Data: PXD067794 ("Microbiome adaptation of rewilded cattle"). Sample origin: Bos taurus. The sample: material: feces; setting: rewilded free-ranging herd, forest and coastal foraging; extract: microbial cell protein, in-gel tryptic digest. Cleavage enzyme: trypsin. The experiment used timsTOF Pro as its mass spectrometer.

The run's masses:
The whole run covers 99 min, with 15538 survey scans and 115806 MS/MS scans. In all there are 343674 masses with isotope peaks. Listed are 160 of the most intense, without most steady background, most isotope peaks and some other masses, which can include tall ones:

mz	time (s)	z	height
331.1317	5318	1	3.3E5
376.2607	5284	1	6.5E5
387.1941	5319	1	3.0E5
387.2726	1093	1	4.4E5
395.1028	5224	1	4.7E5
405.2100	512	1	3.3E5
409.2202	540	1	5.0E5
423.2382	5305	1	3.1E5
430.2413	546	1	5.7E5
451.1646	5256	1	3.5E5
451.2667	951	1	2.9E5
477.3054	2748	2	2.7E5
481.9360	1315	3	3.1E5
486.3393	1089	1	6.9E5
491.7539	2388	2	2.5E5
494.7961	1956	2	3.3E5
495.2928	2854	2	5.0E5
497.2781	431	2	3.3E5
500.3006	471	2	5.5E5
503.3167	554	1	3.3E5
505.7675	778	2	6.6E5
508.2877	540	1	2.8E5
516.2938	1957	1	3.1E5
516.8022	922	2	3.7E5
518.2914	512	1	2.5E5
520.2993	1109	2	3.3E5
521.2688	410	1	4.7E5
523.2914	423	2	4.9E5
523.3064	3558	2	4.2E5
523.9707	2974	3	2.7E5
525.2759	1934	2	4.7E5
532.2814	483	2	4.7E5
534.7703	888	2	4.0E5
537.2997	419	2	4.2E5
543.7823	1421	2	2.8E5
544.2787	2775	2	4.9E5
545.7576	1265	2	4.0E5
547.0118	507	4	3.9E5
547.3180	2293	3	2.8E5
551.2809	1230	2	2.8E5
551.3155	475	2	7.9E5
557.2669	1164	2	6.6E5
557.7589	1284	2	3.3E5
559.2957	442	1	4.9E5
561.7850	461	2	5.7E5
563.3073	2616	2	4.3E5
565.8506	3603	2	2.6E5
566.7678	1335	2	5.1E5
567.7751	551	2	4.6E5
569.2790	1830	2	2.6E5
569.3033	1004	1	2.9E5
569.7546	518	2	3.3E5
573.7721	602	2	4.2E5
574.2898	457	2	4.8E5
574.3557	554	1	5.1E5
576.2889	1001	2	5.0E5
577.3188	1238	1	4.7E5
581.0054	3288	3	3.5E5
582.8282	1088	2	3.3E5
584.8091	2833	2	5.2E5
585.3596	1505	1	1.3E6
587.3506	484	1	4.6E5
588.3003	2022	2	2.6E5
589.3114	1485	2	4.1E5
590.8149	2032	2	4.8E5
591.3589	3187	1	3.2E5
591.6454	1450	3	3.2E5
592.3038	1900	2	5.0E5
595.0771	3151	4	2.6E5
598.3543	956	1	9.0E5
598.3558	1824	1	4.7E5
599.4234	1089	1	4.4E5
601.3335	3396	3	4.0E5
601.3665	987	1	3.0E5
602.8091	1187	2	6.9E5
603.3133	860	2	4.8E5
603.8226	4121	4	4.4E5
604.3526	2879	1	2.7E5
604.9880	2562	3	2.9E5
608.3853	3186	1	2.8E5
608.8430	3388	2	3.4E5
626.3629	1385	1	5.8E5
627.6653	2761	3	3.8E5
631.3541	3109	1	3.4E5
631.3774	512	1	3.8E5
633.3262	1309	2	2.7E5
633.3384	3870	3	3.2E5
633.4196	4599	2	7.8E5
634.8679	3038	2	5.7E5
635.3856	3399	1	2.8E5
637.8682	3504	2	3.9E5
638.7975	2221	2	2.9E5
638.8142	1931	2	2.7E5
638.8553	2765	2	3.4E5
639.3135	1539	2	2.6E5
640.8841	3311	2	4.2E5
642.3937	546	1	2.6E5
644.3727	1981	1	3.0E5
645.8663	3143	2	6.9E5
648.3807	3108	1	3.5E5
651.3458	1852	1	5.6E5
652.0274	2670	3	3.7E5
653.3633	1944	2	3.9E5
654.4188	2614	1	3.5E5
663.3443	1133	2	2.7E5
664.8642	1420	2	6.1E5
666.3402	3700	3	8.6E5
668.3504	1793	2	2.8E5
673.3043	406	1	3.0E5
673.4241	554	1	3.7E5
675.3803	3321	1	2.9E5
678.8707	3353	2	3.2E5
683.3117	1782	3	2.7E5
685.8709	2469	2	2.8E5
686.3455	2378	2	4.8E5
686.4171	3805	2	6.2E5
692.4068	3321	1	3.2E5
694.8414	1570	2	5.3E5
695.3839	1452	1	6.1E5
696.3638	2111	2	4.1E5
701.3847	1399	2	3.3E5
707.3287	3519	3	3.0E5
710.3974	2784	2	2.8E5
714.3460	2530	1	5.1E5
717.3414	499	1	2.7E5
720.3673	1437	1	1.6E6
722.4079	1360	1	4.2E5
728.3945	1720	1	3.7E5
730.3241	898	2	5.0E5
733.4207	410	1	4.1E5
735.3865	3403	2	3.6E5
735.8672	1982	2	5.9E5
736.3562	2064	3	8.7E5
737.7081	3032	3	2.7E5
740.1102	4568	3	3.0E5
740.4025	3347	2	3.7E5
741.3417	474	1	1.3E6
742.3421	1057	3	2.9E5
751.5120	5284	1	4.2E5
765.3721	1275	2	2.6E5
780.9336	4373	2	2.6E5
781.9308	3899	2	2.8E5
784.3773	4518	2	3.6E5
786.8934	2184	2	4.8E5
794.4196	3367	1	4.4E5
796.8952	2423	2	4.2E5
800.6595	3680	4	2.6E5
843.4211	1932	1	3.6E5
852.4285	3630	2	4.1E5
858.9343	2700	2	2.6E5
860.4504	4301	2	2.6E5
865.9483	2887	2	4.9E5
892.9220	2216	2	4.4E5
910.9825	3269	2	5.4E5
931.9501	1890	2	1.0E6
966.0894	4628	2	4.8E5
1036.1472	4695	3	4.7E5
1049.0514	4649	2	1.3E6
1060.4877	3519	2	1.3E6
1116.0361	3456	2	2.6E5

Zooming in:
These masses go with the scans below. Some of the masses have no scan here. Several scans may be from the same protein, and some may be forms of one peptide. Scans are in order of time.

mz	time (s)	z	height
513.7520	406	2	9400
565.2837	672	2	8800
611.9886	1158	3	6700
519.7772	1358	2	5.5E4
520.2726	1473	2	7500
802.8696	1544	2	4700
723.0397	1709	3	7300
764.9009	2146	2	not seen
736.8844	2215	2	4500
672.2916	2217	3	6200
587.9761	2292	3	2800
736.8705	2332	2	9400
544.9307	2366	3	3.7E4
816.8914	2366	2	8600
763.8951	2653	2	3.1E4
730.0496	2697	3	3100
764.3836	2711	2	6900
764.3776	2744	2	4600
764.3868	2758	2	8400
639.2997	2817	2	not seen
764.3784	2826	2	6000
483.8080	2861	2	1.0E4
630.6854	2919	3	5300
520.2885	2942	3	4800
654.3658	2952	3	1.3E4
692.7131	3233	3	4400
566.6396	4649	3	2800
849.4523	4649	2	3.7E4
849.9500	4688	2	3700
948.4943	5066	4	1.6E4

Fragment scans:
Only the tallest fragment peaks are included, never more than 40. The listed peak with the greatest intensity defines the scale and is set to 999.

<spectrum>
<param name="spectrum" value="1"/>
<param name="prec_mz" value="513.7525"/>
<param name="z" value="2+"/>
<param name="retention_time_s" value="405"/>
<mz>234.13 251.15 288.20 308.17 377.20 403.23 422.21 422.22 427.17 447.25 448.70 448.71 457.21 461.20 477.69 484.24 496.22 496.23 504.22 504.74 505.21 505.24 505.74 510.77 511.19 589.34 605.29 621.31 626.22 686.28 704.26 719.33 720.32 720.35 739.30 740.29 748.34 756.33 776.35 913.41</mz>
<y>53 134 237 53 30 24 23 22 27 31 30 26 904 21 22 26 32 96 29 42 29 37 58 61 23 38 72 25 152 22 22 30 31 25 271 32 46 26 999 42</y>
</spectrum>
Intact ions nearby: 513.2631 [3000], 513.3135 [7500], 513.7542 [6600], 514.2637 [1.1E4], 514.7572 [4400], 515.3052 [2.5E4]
What it could be:
- IHGNSDDIR (prob. 99%)
Protein: Angiogenin-2 (ANG2, P80929)
Fragment annotation:
776.35 y7
457.21 y8^2+
739.30 b7
288.20 y2
251.15 b2
605.29 y5
308.17 b3
913.41 y8
504.74 prec-H2O^2+
505.24 prec-NH3^2+
448.70 y8-NH3^2+
719.33 y6
403.23 y3
422.21 b4

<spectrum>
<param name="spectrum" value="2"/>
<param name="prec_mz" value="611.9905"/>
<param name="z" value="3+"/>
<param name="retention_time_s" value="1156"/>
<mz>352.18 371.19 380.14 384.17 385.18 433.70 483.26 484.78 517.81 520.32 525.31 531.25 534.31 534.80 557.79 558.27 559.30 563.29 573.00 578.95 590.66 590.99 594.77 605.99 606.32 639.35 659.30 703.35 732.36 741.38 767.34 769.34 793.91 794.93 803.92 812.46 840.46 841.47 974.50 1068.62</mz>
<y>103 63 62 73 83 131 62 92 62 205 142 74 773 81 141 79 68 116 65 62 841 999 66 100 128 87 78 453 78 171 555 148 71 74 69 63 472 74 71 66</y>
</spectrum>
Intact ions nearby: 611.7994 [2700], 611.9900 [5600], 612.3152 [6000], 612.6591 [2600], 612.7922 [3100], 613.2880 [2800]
What it could be:
- LNEREVVKVPM[Oxidation]M[Oxidation]QTK (prob. 90%)
Protein: Serpin family D member 1 (SERPIND1, F6R4P6)
Fragment annotation:
590.99 prec-CH4SO^3+ iso1
590.66 prec-CH4SO^3+
534.31 b9^2+
767.34 y6
840.46 b7
703.35 y6-CH4SO
741.38 b6
525.31 b9-H2O^2+
433.70 y7^2+
606.32 prec-NH3^3+
352.18 y6-CH4SO^2+
605.99 prec-H2O^3+
484.78 b8^2+
794.93 y13-H2O^2+
384.17 y6^2+
793.91 b13^2+
803.92 y13^2+
371.19 b6^2+
812.46 a7

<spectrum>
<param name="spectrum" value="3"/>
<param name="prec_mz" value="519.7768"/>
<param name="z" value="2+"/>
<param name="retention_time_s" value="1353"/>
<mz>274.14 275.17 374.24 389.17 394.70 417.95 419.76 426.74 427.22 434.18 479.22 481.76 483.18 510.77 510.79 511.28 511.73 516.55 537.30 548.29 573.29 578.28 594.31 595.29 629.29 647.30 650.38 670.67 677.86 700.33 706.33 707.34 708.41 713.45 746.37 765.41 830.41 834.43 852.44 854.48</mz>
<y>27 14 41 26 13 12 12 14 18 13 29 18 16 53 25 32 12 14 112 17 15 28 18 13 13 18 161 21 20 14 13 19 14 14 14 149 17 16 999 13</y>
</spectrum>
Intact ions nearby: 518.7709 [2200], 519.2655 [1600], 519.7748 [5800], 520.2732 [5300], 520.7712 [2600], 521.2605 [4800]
What it could be:
- SVSDLYVQK (prob. 99%)
Protein: Serpin family D member 1 (SERPIND1, F6R4P6)
Fragment annotation:
852.44 y7
650.38 y5
765.41 y6
537.30 y4
510.77 prec-H2O^2+
374.24 y3
479.22 SDLY internal
274.14 b3
389.17 b4
647.30 b6-H2O
834.43 y7-H2O
746.37 b7-H2O
275.17 y2

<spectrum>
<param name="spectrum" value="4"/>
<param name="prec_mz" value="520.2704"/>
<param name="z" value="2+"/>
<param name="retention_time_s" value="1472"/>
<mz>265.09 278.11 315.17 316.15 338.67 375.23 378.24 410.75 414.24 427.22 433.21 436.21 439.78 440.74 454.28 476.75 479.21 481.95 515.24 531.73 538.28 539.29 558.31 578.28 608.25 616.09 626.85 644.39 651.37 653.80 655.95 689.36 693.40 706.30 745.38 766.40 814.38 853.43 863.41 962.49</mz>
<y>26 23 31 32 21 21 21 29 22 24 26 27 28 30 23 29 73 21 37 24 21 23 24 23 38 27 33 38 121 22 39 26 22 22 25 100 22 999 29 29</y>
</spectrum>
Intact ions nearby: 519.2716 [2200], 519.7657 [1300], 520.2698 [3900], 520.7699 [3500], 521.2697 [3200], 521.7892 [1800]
Against scan 3, this peptide measures about 0.99 Da heavier. Moved by the same mass: scan 3's y4 to 538.28, y5 to 651.37, y6 to 766.40, y7 to 853.43.
What it could be:
- SVSDLYVQ[Deamidated]K (prob. 95%)
Protein: Serpin family D member 1 (SERPIND1, F6R4P6)
Fragment annotation:
853.43 y7
651.37 y5
766.40 y6
479.21 SDLY internal
316.15 SDL internal
476.75 y8^2+
427.22 y7^2+
538.28 y4

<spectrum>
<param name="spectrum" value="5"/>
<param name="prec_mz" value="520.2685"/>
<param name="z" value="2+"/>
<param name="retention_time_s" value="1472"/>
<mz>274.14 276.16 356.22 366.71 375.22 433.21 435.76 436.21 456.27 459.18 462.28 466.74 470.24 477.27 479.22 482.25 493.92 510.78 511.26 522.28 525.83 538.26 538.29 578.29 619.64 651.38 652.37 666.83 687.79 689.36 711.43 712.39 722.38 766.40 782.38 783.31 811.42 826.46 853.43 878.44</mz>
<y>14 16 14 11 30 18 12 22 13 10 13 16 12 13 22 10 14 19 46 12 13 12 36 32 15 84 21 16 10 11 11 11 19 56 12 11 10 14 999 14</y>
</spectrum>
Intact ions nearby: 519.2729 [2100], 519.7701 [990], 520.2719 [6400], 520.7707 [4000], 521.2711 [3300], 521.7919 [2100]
Same precursor as scan 4 and at about the same time. The peaks in common include scan 4's y4, y5, y6 and y7.
What it could be:
- SVSDLYVQ[Deamidated]K (prob. 98%)
Protein: Serpin family D member 1 (SERPIND1, F6R4P6)
Fragment annotation:
853.43 y7
651.38 y5
766.40 y6
511.26 prec-H2O^2+
538.29 y4
375.22 y3
276.16 y2
274.14 b3

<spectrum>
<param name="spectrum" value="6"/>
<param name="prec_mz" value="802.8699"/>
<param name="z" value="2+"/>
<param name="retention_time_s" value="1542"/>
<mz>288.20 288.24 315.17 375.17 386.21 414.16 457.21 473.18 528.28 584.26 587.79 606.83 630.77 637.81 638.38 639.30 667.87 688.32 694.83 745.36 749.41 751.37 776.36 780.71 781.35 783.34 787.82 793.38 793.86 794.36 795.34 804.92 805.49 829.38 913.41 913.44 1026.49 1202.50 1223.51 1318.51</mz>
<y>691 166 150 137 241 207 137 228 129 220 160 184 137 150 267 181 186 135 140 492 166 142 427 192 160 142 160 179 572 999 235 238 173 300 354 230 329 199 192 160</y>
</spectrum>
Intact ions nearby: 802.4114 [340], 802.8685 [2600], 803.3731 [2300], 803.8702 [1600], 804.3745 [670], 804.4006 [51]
Compared with scan 1, this peptide measures about 578.23 Da heavier. The peaks in common include that scan's y2, y7, y8 and y8^2+. Moved by the same mass: scan 1's b2 to 829.38 (b7 here).
What it could be:
- DTNTFIHGNSDDIR (prob. 99%)
Protein: Angiogenin-2 (ANG2, P80929)
Fragment annotation:
794.36 prec-NH3^2+
288.20 y2
793.86 prec-H2O^2+
745.36 y13^2+
776.36 y7
913.41 y8
1026.49 y9
829.38 b7
386.21 y3-NH3
414.16 b4-H2O
1202.50 b11
637.81 y11^2+
694.83 y12^2+
457.21 y8^2+

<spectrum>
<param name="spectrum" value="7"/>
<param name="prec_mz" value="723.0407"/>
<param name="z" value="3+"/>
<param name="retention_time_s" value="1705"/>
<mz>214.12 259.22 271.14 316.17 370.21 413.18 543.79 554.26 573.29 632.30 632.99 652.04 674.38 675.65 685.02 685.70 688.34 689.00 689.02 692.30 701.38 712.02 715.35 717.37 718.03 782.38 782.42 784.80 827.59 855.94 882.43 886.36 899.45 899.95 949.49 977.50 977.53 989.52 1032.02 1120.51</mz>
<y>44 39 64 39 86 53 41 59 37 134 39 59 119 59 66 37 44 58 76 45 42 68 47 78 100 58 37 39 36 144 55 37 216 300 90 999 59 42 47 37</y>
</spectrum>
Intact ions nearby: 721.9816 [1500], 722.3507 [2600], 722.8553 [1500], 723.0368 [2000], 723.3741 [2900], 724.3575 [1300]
What it could be:
- NVGVSFYADKPEVTQEQKK (prob. 90%)
Protein: Alpha-1-acid glycoprotein (ORM1, Q3SZR3)
Fragment annotation:
977.50 y17^2+
899.95 y15^2+ iso1
899.45 y15^2+
855.94 y14^2+
370.21 b4
717.37 prec-NH3^3+
685.02 y18^3+
271.14 b3
989.52 y8
543.79 y9^2+
632.99 y16^3+
782.42 y13^2+

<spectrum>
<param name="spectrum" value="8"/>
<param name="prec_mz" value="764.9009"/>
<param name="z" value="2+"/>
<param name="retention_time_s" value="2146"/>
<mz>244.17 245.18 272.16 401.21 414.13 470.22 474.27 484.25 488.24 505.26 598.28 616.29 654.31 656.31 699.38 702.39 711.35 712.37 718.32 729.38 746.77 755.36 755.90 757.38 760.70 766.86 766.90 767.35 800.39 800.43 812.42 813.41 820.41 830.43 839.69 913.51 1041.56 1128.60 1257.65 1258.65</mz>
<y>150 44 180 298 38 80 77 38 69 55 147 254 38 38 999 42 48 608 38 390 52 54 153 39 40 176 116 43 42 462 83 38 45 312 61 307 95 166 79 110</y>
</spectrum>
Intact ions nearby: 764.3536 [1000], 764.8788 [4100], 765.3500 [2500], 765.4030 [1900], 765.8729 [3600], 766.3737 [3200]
What it could be:
- [Carbamidomethyl]-TLESQLTPQAVER (prob. 70%)
Protein: Serpin family D member 1 (SERPIND1, F6R4P6), if the peptide is right
Fragment annotation:
699.38 y6
800.43 y7
729.38 b6
830.43 b7
913.51 y8
401.21 b3
616.29 b5
272.16 b2
1128.60 y10
755.90 prec-H2O^2+
244.17 a2
598.28 b5-H2O
1258.65 y11 iso1
1041.56 y9
812.42 b7-H2O
470.22 b4-H2O
1257.65 y11
474.27 y4
488.24 b4
813.41 b7-NH3

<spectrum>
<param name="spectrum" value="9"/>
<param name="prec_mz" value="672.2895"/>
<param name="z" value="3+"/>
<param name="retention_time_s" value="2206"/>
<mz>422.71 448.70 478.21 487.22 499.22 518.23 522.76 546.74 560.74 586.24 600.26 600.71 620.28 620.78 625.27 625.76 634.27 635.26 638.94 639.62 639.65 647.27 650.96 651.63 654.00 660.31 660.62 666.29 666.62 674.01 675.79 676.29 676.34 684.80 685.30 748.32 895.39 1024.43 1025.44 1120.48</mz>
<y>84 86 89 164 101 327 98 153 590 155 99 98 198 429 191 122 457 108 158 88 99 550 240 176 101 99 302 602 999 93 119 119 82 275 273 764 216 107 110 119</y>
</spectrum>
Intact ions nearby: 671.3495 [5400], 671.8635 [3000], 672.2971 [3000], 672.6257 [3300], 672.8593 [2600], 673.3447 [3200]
What it could be:
- TPYHFPTM[Oxidation]EFTENNDR (prob. 99%)
Protein: Clusterin (CLU, P17697)
Fragment annotation:
666.62 prec-NH3^3+
748.32 y6
666.29 prec-H2O^3+
560.74 b9^2+
647.27 y5
634.27 b10^2+
518.23 y4
684.80 b11^2+
685.30 y11^2+
650.96 prec-CH4SO^3+
895.39 y7
625.27 b10-H2O^2+
487.22 b8-H2O^2+
586.24 y9^2+
675.79 b11-H2O^2+
676.29 y11-H2O^2+
1120.48 b9
1024.43 y8
499.22 b4

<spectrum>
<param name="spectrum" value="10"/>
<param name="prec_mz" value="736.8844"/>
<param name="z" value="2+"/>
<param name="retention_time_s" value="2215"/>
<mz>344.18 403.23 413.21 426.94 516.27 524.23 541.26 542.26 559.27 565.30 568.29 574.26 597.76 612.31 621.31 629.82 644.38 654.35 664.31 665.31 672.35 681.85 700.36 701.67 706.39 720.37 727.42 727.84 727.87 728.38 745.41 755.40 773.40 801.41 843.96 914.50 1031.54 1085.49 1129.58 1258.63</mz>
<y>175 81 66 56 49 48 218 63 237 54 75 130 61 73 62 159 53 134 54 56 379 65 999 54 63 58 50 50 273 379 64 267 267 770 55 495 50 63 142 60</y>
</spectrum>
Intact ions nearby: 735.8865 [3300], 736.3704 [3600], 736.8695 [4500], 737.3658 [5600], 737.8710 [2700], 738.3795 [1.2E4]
What it could be:
- TLESQLTPQ[Deamidated]AVER (prob. 95%)
Protein: Serpin family D member 1 (SERPIND1, F6R4P6)
Fragment annotation:
700.36 y6
801.41 y7
914.50 y8
728.38 prec-NH3^2+
672.35 b6
727.87 prec-H2O^2+
755.40 b7-H2O
773.40 b7
559.27 b5
541.26 b5-H2O
344.18 b3
629.82 y11^2+
1129.58 y10
654.35 b6-H2O
403.23 y3
413.21 b4-H2O
745.41 a7
621.31 y11-NH3^2+
1258.63 y11
565.30 y10^2+

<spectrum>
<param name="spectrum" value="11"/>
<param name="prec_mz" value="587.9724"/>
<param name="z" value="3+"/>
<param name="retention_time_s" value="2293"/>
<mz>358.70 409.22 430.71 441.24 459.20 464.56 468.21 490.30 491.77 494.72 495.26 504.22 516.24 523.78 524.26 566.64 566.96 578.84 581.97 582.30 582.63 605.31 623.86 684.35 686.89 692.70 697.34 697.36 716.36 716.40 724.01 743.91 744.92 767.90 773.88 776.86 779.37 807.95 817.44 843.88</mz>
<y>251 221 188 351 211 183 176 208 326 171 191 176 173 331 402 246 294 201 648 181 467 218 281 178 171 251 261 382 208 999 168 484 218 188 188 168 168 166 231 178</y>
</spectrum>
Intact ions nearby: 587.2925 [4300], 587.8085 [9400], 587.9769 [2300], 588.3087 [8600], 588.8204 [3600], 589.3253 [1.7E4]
What it could be:
- M[Oxidation]QDLEAKLTPETLTR (prob. 90%)
Protein: Serpin A3-5 (SERPINA3-5, A2I7N1) (or a close relative)
Fragment annotation:
716.40 y6
581.97 prec-H2O^3+
743.91 y13^2+
358.70 y6^2+
566.64 prec-CH4SO^3+
817.44 y7
409.22 y7^2+
490.30 y4
582.30 prec-NH3^3+
504.22 b4
807.95 y14^2+

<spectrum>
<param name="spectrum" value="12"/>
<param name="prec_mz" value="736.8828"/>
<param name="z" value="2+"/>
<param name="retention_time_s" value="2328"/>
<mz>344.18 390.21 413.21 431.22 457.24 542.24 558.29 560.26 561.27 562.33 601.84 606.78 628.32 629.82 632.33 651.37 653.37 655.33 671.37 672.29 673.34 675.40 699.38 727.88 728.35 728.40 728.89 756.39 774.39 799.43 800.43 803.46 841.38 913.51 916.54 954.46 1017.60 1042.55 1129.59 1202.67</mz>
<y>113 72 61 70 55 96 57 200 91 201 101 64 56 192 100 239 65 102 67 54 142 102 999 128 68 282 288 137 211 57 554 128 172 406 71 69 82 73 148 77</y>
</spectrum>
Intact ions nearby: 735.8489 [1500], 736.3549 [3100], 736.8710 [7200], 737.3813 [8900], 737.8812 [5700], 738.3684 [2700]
Same precursor as scan 10, but 2 min later. A modification may sit on another residue here, which would move the fragments between the two sites. The peaks in common include that scan's b3, y10 and y11^2+.
What it could be:
- TLESQ[Deamidated]LTPQAVER (prob. 99%)
Protein: Serpin family D member 1 (SERPIND1, F6R4P6)
Fragment annotation:
699.38 y6
800.43 y7
913.51 y8
774.39 b7
560.26 b5
629.82 y11^2+
1129.59 y10
673.34 b6
727.88 prec-H2O^2+
344.18 b3
655.33 b6-H2O
542.24 b5-H2O
1042.55 y9
431.22 b4
413.21 b4-H2O
457.24 y4-NH3

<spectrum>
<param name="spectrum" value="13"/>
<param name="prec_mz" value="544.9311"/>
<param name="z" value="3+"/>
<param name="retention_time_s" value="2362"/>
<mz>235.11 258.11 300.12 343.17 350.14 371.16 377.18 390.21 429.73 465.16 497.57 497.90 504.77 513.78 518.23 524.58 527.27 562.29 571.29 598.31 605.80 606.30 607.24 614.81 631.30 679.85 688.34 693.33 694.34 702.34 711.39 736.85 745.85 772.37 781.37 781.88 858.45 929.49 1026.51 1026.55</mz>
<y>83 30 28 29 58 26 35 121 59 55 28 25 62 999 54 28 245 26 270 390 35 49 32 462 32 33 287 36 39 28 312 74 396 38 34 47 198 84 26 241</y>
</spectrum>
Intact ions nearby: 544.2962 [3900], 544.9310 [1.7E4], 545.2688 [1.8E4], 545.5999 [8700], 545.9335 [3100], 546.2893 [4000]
What it could be:
- AADFSDPAFLAHTNR (prob. 99%)
Protein: Serpin family D member 1 (SERPIND1, F6R4P6)
Fragment annotation:
513.78 y9^2+
614.81 y11^2+
745.85 y13^2+
598.31 y5
711.39 y6
688.34 y12^2+
571.29 y10^2+
527.27 y4
1026.55 y9
858.45 y7
390.21 y3
929.49 y8
736.85 y13-H2O^2+
504.77 y9-H2O^2+
429.73 y7^2+
350.14 DFS internal
465.16 DFSD internal
606.30 y11-NH3^2+
772.37 y14-H2O^2+
605.80 y11-H2O^2+
781.37 y14^2+
607.24 b6
258.11 b3
300.12 SDP internal
497.57 y13^3+
371.16 SDPA internal
562.29 y10-H2O^2+

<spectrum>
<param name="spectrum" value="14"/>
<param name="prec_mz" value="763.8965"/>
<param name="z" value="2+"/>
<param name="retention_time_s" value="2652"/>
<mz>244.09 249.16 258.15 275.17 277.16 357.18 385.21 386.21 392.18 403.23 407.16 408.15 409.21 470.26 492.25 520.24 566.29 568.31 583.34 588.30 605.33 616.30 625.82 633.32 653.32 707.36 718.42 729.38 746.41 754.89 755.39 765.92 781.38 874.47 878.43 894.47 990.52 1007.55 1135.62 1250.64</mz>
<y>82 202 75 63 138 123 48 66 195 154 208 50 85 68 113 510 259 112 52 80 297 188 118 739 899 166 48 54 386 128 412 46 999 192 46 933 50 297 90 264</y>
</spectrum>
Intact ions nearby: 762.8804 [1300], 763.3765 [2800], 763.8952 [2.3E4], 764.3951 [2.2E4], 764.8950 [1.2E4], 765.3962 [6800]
What it could be:
- LYDQLLQSYQQK (prob. 99%)
Protein: Clusterin (CLU, P17697)
Fragment annotation:
781.38 y6
894.47 y7
653.32 y5
633.32 b5
520.24 b4
755.39 prec-NH3^2+
746.41 b6
1007.55 y8
605.33 a5
1250.64 y10
566.29 y4
407.16 YDQ internal
249.16 a2
392.18 b3
874.47 b7
616.30 b5-NH3
707.36 y11^2+
403.23 y3
277.16 b2
754.89 prec-H2O^2+
357.18 DQL internal
625.82 y10^2+
492.25 a4
568.31 y9^2+
1135.62 y9
244.09 DQ internal
258.15 y2-NH3
470.26 DQLL internal
386.21 y3-NH3
275.17 y2
729.38 b6-NH3
990.52 y8-NH3
718.42 a6

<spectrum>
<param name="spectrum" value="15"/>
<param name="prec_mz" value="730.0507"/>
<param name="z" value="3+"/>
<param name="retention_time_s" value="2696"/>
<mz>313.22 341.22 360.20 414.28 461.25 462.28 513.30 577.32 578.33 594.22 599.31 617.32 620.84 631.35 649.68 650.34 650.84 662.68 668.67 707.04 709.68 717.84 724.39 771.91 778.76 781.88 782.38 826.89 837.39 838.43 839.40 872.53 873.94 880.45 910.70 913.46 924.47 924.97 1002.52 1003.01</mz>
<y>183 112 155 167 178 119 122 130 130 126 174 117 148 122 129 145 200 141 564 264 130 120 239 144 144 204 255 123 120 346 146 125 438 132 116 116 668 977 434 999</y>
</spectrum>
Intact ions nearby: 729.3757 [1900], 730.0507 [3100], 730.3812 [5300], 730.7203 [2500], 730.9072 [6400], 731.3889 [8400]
What it could be:
- ALGVTALFDKHSN[Deamidated]TTGITGQR (prob. 85%)
Protein: Serpin family D member 1 (SERPIND1, F6R4P6)
Fragment annotation:
1003.01 y19^2+ iso1
924.97 y17^2+ iso1
924.47 y17^2+
668.67 y19^3+
873.94 y16^2+
1002.52 y19^2+
838.43 y15^2+
782.38 y14^2+ iso1
724.39 prec-NH3^3+
781.88 y14^2+
650.84 y12^2+
461.25 y4
360.20 y3
620.84 b12^2+
577.32 b11^2+
513.30 b6
631.35 y6
341.22 b4

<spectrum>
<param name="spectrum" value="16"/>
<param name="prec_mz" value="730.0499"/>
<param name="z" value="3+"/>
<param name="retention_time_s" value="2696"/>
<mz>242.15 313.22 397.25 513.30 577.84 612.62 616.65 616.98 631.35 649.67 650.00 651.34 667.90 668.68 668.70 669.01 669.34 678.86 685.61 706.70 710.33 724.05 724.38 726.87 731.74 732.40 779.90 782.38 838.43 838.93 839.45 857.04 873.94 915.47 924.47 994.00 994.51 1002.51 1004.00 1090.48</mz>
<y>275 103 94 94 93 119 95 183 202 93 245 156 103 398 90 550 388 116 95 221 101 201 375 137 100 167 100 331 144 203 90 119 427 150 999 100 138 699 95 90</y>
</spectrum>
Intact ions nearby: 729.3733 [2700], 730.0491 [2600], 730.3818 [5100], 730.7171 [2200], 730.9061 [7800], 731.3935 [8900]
Same precursor as scan 15 and at about the same time. Recurring here: scan 15's b6, y6, y15^2+, y16^2+, y17^2+, y19^2+ and y19^3+.
What it could be:
- ALGVTALFDKHSN[Deamidated]TTGITGQR (prob. 70%)
Protein: Serpin family D member 1 (SERPIND1, F6R4P6), if the peptide is right
Fragment annotation:
924.47 y17^2+
1002.51 y19^2+
669.01 y19^3+ iso1
873.94 y16^2+
668.68 y19^3+
724.38 prec-NH3^3+
242.15 b3
838.93 y15^2+ iso1
631.35 y6
724.05 prec-H2O^3+
732.40 y7
915.47 y17-H2O^2+
838.43 y15^2+
994.51 y19-NH3^2+ iso1
994.00 y19-NH3^2+
513.30 b6
649.67 y18^3+

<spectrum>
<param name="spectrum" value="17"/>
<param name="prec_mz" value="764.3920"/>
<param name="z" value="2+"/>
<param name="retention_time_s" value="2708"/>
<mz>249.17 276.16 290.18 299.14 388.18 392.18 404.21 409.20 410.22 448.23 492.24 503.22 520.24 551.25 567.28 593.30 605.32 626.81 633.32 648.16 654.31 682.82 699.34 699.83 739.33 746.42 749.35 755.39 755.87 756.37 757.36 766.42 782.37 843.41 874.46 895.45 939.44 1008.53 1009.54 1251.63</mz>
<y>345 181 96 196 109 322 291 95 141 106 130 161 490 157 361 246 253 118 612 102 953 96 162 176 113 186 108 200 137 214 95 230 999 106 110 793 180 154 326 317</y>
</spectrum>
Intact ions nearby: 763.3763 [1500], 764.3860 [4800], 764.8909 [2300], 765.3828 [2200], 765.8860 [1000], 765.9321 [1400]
Compared with scan 14, the neutral mass is about 0.99 Da heavier. Recurring here: scan 14's b3, b4, b5, b6 and b7. Moved by the same mass: scan 14's y2 to 276.16, y3 to 404.21, y4 to 567.28, y5 to 654.31, y6 to 782.37.
What it could be:
- LYDQLLQSYQQ[Deamidated]K (prob. 85%)
- LYDQLLQSYQ[Deamidated]QK (prob. 5%)
The peaks do not settle the modification site.
Protein: Clusterin (CLU, P17697)
Fragment annotation, assuming the first:
782.37 y6
654.31 y5
895.45 y7
633.32 b5
520.24 b4
567.28 y4
392.18 b3
1251.63 y10
404.21 y3
756.37 prec-NH3^2+ iso1
755.39 prec-H2O^2+
746.42 b6
276.16 y2
699.83 y11-NH3^2+ iso1
699.34 y11-NH3^2+
503.22 b4-NH3
1008.53 y8
755.87 prec-NH3^2+
492.24 a4
874.46 b7
448.23 y7^2+

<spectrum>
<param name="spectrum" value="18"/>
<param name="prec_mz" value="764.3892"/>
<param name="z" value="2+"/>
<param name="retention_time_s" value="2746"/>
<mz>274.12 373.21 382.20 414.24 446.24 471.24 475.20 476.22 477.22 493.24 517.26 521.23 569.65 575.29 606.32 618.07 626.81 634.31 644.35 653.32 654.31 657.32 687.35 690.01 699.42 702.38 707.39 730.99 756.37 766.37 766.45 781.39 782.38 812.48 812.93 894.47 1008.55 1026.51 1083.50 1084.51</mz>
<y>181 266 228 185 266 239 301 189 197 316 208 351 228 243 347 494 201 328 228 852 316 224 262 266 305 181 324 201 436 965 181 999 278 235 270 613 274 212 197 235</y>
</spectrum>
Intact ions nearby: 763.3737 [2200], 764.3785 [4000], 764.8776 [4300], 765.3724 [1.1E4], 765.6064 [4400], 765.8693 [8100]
Compared with scan 14, the neutral mass is about 0.99 Da heavier. The peaks in common include that scan's y5, y6 and y7. Moved by the same mass: that scan's b4 to 521.23, b5 to 634.31.
What it could be:
- LYDQ[Deamidated]LLQSYQQK (prob. 65%)
Protein: Clusterin (CLU, P17697), if the peptide is right
Fragment annotation:
781.39 y6
653.32 y5
894.47 y7
521.23 b4
606.32 a5
634.31 b5
471.24 DQ[Deamidated]LL internal
382.20 y6-H2O^2+

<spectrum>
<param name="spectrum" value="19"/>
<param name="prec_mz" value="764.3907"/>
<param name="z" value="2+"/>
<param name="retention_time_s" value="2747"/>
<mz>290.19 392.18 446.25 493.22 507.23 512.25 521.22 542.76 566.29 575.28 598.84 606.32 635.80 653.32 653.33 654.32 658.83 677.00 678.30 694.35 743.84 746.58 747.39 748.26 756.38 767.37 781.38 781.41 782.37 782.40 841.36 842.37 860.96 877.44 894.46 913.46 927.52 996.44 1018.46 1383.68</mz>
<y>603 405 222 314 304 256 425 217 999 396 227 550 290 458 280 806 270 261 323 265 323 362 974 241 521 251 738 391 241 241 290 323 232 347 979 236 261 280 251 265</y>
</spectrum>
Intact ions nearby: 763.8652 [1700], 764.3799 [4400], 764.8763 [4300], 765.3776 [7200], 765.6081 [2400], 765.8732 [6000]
Compared with scan 14, the neutral mass is about 0.99 Da heavier. Shared peaks include that scan's b3, y4, y5, y6 and y7. Shifted by that mass: scan 14's b4 to 521.22, b6 to 747.39.
What it could be:
- LYDQ[Deamidated]LLQSYQQK (prob. 99%)
Protein: Clusterin (CLU, P17697)
Fragment annotation:
566.29 y4
894.46 y7
747.39 b6
781.38 y6
521.22 b4
392.18 b3
877.44 y7-NH3
653.33 y5

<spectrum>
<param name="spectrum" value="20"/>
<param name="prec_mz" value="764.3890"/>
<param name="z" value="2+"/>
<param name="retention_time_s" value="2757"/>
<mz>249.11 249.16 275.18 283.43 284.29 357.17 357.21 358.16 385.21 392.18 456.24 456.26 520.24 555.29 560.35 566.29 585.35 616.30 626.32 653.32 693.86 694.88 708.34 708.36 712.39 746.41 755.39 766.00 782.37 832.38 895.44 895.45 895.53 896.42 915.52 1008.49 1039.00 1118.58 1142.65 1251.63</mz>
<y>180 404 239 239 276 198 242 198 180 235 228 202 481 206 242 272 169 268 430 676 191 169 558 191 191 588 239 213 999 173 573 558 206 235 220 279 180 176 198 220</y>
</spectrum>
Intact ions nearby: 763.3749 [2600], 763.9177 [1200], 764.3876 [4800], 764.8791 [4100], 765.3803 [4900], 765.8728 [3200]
The same precursor as scan 19 and at about the same time. A modification may sit on another residue here, which would move the fragments between the two sites. Recurring here: scan 19's b3, y4 and y5.
What it could be:
- LYDQLLQ[Deamidated]SYQQK (prob. 99%)
Protein: Clusterin (CLU, P17697)
Fragment annotation:
782.37 y6
653.32 y5
746.41 b6
895.45 y7
520.24 b4
249.16 a2
566.29 y4
616.30 b5-NH3
755.39 prec-H2O^2+
392.18 b3
1251.63 y10
357.17 DQL internal
1118.58 y9-H2O

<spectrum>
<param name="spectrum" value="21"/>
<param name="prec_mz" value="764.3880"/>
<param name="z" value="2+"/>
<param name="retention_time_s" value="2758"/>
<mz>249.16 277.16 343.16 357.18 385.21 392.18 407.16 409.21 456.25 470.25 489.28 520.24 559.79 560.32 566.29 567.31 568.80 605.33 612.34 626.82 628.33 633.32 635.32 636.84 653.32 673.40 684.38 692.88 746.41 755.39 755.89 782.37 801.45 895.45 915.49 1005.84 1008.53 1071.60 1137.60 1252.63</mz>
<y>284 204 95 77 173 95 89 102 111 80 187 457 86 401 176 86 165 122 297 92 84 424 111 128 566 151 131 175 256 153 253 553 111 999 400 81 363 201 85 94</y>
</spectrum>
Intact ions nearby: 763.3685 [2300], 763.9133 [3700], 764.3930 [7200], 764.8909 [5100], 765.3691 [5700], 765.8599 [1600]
The same precursor as scan 20 and at about the same time. Recurring here: scan 20's b3, b4, b6, y4, y5, y6 and y7.
What it could be:
- LYDQLLQ[Deamidated]SYQQK (prob. 99%)
Protein: Clusterin (CLU, P17697)
Fragment annotation:
895.45 y7
653.32 y5
782.37 y6
520.24 b4
633.32 b5
1008.53 y8
249.16 a2
746.41 b6
755.89 prec-H2O^2+ iso1
277.16 b2
566.29 y4
568.80 y9^2+
755.39 prec-H2O^2+
605.33 a5
392.18 b3
407.16 YDQ internal
559.79 y9-H2O^2+
357.18 DQL internal

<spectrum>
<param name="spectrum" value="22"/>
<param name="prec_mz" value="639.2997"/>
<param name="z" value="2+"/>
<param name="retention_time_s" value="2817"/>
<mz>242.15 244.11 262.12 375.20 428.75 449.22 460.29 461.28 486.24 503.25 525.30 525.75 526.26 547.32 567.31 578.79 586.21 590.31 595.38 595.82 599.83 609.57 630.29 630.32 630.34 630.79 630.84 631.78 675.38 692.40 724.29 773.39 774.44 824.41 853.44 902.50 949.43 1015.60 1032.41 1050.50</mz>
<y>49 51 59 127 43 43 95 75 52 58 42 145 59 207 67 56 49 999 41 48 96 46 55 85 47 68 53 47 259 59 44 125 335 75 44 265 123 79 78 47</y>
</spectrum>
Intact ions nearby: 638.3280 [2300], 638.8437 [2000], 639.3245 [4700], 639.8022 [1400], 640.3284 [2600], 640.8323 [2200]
What it could be: unassigned
Some peaks fit a peptide that may have been co-isolated: FNLQVQSLATR (2+), giving b2 262.12, b3 375.20, y4 460.29, y5 547.32, y6 675.38, y7 774.44, y8 902.50

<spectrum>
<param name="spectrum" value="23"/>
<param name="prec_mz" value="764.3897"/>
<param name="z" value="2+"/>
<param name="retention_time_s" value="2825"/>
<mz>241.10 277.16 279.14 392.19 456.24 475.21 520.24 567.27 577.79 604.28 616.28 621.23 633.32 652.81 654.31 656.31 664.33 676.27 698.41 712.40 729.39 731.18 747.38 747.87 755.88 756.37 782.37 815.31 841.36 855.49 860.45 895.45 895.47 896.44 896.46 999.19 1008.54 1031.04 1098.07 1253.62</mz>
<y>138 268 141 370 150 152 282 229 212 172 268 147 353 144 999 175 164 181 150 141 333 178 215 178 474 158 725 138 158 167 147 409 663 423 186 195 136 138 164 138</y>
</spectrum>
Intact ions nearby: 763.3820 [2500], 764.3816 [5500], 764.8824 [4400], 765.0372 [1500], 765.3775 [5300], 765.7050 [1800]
Same precursor as scan 20. A modification may sit on another residue here, which would move the fragments between the two sites. The peaks in common include that scan's b4, y6 and y7.
What it could be:
- LYDQLLQSYQQ[Deamidated]K (prob. 55%)
- LYDQLLQSYQ[Deamidated]QK (prob. 45%)
The peaks do not settle the modification site.
Protein: Clusterin (CLU, P17697)
Fragment annotation, assuming the first:
654.31 y5
782.37 y6
755.88 prec-NH3^2+
896.44 y7 iso1
895.45 y7
633.32 b5
729.39 b6-NH3
520.24 b4
277.16 b2
567.27 y4
1008.54 y8

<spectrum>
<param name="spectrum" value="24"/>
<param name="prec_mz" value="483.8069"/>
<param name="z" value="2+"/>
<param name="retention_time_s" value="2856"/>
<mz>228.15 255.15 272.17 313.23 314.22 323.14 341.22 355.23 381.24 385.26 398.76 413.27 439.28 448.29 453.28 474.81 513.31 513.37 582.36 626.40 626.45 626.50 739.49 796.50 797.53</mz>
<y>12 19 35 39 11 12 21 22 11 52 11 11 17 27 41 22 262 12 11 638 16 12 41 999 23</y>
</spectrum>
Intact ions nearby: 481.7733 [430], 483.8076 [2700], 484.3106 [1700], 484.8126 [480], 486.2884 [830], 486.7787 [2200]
What it could be:
- AVGILQLPR (prob. 99%)
Protein: Granzyme A (GZMA, Q7YRZ7)
Fragment annotation:
796.50 y7
626.40 y5
513.31 y4
385.26 y3
739.49 y6
272.17 y2
448.29 y8^2+
355.23 ILQ internal
474.81 prec-H2O^2+
341.22 b4
255.15 y2-NH3
582.36 b6
398.76 y7^2+

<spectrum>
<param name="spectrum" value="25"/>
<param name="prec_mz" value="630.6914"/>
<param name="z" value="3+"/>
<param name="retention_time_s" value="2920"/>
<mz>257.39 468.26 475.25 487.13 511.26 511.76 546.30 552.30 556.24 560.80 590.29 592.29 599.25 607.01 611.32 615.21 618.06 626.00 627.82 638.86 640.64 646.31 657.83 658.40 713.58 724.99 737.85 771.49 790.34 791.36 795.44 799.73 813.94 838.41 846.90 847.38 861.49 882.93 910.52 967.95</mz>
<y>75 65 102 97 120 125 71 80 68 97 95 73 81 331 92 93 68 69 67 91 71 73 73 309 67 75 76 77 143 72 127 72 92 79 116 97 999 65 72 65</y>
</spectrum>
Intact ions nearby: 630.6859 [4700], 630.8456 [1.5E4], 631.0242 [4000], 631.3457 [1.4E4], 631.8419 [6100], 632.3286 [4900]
What it could be:
- APPTRPGAGAGSVLPLFPGK (prob. 45%)
Protein: Serpin family D member 1 (SERPIND1, F6R4P6), if the peptide is right
Fragment annotation:
861.49 y18^2+
607.01 y19^3+
658.40 y6
795.44 b17^2+

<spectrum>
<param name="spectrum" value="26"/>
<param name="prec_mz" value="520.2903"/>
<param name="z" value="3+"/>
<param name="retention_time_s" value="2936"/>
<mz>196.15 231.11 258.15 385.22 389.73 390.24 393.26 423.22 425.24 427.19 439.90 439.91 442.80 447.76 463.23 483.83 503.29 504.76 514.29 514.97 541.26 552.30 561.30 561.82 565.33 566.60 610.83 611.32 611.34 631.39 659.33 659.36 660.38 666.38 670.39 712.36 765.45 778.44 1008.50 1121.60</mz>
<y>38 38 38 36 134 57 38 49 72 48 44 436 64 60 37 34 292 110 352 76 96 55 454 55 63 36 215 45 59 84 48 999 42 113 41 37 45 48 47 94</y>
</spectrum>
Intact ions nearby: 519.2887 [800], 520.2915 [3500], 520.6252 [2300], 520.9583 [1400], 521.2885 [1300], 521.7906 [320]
What it could be:
- QLPVLDDFKTQVR (prob. 99%)
Protein: Serpin family D member 1 (SERPIND1, F6R4P6)
Fragment annotation:
659.36 y11^2+
561.30 y9^2+
439.91 y11^3+
514.29 prec-H2O^3+
503.29 y4
610.83 y10^2+
389.73 y6^2+
666.38 b6
504.76 y8^2+
1121.60 y9
631.39 y5
552.30 y9-H2O^2+
385.22 y3-NH3

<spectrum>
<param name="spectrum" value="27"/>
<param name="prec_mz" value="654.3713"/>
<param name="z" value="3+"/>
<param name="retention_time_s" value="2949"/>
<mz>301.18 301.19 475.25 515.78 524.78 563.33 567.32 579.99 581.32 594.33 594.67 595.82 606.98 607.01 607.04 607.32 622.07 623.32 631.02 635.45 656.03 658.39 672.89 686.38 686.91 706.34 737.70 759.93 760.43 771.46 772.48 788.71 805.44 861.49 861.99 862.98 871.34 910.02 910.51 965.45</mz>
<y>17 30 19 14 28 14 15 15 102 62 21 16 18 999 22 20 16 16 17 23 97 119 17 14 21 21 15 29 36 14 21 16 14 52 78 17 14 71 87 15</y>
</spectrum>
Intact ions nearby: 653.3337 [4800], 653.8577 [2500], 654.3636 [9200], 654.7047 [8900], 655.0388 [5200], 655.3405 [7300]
What it could be:
- AAPPTRPGAGAGSVLPLFPGK (prob. 80%)
Protein: Serpin family D member 1 (SERPIND1, F6R4P6), if the peptide is right
Fragment annotation:
607.01 y19^3+
658.39 y6
861.99 y18^2+ iso1
910.02 y19^2+
594.33 b6
861.49 y18^2+
301.18 y3
595.82 b14^2+
771.46 y7
563.33 y12-NH3^2+

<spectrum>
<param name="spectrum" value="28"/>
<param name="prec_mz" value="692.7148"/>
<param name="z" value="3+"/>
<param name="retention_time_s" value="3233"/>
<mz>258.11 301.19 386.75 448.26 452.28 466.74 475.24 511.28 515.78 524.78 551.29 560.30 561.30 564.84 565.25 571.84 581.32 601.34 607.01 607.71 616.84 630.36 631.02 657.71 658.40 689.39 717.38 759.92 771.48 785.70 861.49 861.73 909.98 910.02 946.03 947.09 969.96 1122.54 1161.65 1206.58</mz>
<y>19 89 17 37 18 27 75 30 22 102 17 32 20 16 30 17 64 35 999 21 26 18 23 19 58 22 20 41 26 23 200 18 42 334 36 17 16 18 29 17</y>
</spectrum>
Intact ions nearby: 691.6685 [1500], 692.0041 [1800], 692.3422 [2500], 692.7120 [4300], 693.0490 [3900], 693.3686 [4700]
What it could be:
- DAAPPTRPGAGAGSVLPLFPGK (prob. 90%)
Protein: Serpin family D member 1 (SERPIND1, F6R4P6)
Fragment annotation:
607.01 y19^3+
910.02 y19^2+
861.49 y18^2+
301.19 y3
658.40 y6
448.26 y4
771.48 y7
258.11 b3
571.84 y12^2+
1206.58 b14

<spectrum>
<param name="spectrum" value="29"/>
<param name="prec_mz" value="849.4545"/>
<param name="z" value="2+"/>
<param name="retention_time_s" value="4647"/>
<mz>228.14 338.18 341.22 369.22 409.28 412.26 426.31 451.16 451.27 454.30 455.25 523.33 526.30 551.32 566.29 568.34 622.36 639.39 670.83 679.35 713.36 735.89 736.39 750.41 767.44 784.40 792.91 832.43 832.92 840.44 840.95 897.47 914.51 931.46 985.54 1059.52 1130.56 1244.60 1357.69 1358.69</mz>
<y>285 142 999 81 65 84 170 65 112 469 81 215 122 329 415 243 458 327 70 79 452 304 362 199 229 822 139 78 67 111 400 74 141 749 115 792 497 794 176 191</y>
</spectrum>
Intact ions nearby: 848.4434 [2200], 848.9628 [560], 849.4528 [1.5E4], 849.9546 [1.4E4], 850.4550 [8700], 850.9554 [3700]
What it could be:
- LNLLNAQFAFDLYR (prob. 99%)
Protein: Serpin family D member 1 (SERPIND1, F6R4P6)
Fragment annotation:
341.22 b3
784.40 y6
1244.60 y10
1059.52 y8
931.46 y7
1130.56 y9
454.30 b4
622.36 b6-NH3
713.36 y5
566.29 y4
840.95 prec-NH3^2+
736.39 y12^2+ iso1
551.32 b5-NH3
639.39 b6
735.89 y12^2+
228.14 b2
568.34 b5
767.44 b7
750.41 b7-NH3
1358.69 y11 iso1
1357.69 y11
426.31 a4
338.18 y2
914.51 b8
792.91 y13^2+
985.54 b9
451.27 y3
840.44 prec-H2O^2+
679.35 y11^2+
897.47 b8-NH3
670.83 y11-NH3^2+

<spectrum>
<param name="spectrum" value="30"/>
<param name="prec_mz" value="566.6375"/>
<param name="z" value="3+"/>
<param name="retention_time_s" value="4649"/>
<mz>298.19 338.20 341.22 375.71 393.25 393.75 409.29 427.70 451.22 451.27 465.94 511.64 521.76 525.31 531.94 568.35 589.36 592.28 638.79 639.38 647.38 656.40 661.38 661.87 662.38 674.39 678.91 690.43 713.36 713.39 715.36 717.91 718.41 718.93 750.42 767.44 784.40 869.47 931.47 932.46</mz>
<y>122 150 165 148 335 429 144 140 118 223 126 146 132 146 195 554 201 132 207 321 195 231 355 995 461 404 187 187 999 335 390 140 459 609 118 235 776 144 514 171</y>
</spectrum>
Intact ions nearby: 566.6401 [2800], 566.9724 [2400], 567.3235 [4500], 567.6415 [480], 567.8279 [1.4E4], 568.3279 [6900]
The same neutral mass as scan 29, in a different charge state and at about the same time. Shared peaks include that scan's b3, b5, b6, b7, y3, y5, y6 and y7.
What it could be:
- LNLLNAQFAFDLYR (prob. 99%)
Protein: Serpin family D member 1 (SERPIND1, F6R4P6)
Fragment annotation:
713.36 y5
784.40 y6
568.35 b5
931.47 y7
639.38 b6
767.44 b7
451.27 y3
341.22 b3
521.76 y8-NH3^2+
750.42 b7-NH3

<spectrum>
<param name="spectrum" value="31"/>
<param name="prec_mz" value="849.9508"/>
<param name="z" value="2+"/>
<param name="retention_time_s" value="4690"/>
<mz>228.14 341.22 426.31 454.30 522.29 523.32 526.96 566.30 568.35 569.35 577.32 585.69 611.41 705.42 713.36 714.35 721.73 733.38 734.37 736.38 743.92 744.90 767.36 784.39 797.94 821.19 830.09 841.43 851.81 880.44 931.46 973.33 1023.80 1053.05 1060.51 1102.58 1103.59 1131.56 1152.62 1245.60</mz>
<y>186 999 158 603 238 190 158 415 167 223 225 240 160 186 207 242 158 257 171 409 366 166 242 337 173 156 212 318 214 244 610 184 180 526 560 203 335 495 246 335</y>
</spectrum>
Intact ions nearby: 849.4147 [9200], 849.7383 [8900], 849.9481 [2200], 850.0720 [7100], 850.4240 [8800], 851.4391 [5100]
Against scan 29, this peptide measures about 0.99 Da heavier. The peaks in common include that scan's b2, b3, b4, b5, y4, y5, y6 and y7. Moved by the same mass, divided by the ion's charge: scan 29's y8 to 1060.51, y9 to 1131.56, y10 to 1245.60, y12^2+ to 736.38.
What it could be:
- LNLLNAQ[Deamidated]FAFDLYR (prob. 99%)
Protein: Serpin family D member 1 (SERPIND1, F6R4P6)
Fragment annotation:
341.22 b3
931.46 y7
454.30 b4
1060.51 y8
1131.56 y9
566.30 y4
736.38 y12^2+
784.39 y6
1245.60 y10
841.43 prec-NH3^2+
767.36 y6-NH3
713.36 y5
228.14 b2
568.35 b5
426.31 a4

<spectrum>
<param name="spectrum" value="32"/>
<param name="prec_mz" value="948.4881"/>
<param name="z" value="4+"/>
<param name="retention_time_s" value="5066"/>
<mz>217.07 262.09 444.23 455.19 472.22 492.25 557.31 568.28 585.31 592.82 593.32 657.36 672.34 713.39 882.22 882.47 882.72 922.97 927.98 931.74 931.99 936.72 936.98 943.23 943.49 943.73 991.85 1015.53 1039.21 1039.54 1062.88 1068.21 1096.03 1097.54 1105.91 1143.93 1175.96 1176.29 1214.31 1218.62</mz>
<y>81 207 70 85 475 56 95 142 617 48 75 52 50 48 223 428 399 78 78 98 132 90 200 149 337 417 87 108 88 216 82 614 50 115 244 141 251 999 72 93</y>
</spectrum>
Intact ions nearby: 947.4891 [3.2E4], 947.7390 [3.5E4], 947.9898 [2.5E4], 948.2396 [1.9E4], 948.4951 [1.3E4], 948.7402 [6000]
What it could be: not identified

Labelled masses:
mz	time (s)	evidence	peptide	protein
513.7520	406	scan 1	IHGNSDDIR	ANG2
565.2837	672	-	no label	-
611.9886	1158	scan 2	LNEREVVKVPM[Oxidation]M[Oxidation]QTK	SERPIND1
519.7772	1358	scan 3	SVSDLYVQK	SERPIND1
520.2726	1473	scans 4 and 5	SVSDLYVQ[Deamidated]K	SERPIND1
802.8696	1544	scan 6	DTNTFIHGNSDDIR	ANG2
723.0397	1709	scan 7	NVGVSFYADKPEVTQEQKK	ORM1
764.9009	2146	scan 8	[Carbamidomethyl]-TLESQLTPQAVER (uncertain)	SERPIND1, if the peptide is right
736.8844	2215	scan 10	TLESQLTPQ[Deamidated]AVER	SERPIND1
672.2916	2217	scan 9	TPYHFPTM[Oxidation]EFTENNDR	CLU
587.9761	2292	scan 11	M[Oxidation]QDLEAKLTPETLTR	SERPINA3-5 (or a close relative)
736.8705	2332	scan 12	TLESQ[Deamidated]LTPQAVER	SERPIND1
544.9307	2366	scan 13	AADFSDPAFLAHTNR	SERPIND1
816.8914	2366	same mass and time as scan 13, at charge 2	AADFSDPAFLAHTNR	SERPIND1
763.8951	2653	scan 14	LYDQLLQSYQQK	CLU
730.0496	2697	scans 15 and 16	ALGVTALFDKHSN[Deamidated]TTGITGQR	SERPIND1
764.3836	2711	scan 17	LYDQLLQSYQQ[Deamidated]K (site uncertain)	CLU
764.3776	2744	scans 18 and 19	LYDQ[Deamidated]LLQSYQQK	CLU
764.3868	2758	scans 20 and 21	LYDQLLQ[Deamidated]SYQQK	CLU
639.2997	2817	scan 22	no label	-
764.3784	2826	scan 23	LYDQLLQSYQQ[Deamidated]K (site uncertain)	CLU
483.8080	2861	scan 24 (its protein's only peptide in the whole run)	AVGILQLPR	GZMA (rests on one peptide)
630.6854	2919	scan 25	APPTRPGAGAGSVLPLFPGK (only a guess)	SERPIND1, if the peptide is right
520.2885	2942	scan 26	QLPVLDDFKTQVR	SERPIND1
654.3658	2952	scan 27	AAPPTRPGAGAGSVLPLFPGK (uncertain)	SERPIND1, if the peptide is right
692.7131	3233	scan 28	DAAPPTRPGAGAGSVLPLFPGK	SERPIND1
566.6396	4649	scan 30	LNLLNAQFAFDLYR	SERPIND1
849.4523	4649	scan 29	LNLLNAQFAFDLYR	SERPIND1
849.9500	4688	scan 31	LNLLNAQ[Deamidated]FAFDLYR	SERPIND1
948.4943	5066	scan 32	no label	-

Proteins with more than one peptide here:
- Scans 1 and 6: 2 peptides of Angiogenin-2 (ANG2, P80929). These scans cover residues 40-53 of its 123 residues.
- Scans 2, 3, 4, 5, 10, 12, 13, 15, 26, 28, 29, 30 and 31: 8 peptides of Serpin family D member 1 (SERPIND1, F6R4P6). These scans cover residues 166-187, 193-206, 287-308, 317-331, 382-396, 435-447 and 478-498 of its 566 residues. Scans 8, 16, 25 and 27 may belong here too.
- Scans 9, 14, 17, 19, 20, 21 and 23: 2 peptides of Clusterin (CLU, P17697). These scans cover residues 259-274 and 332-343 of its 439 residues. Scan 18 may belong here too.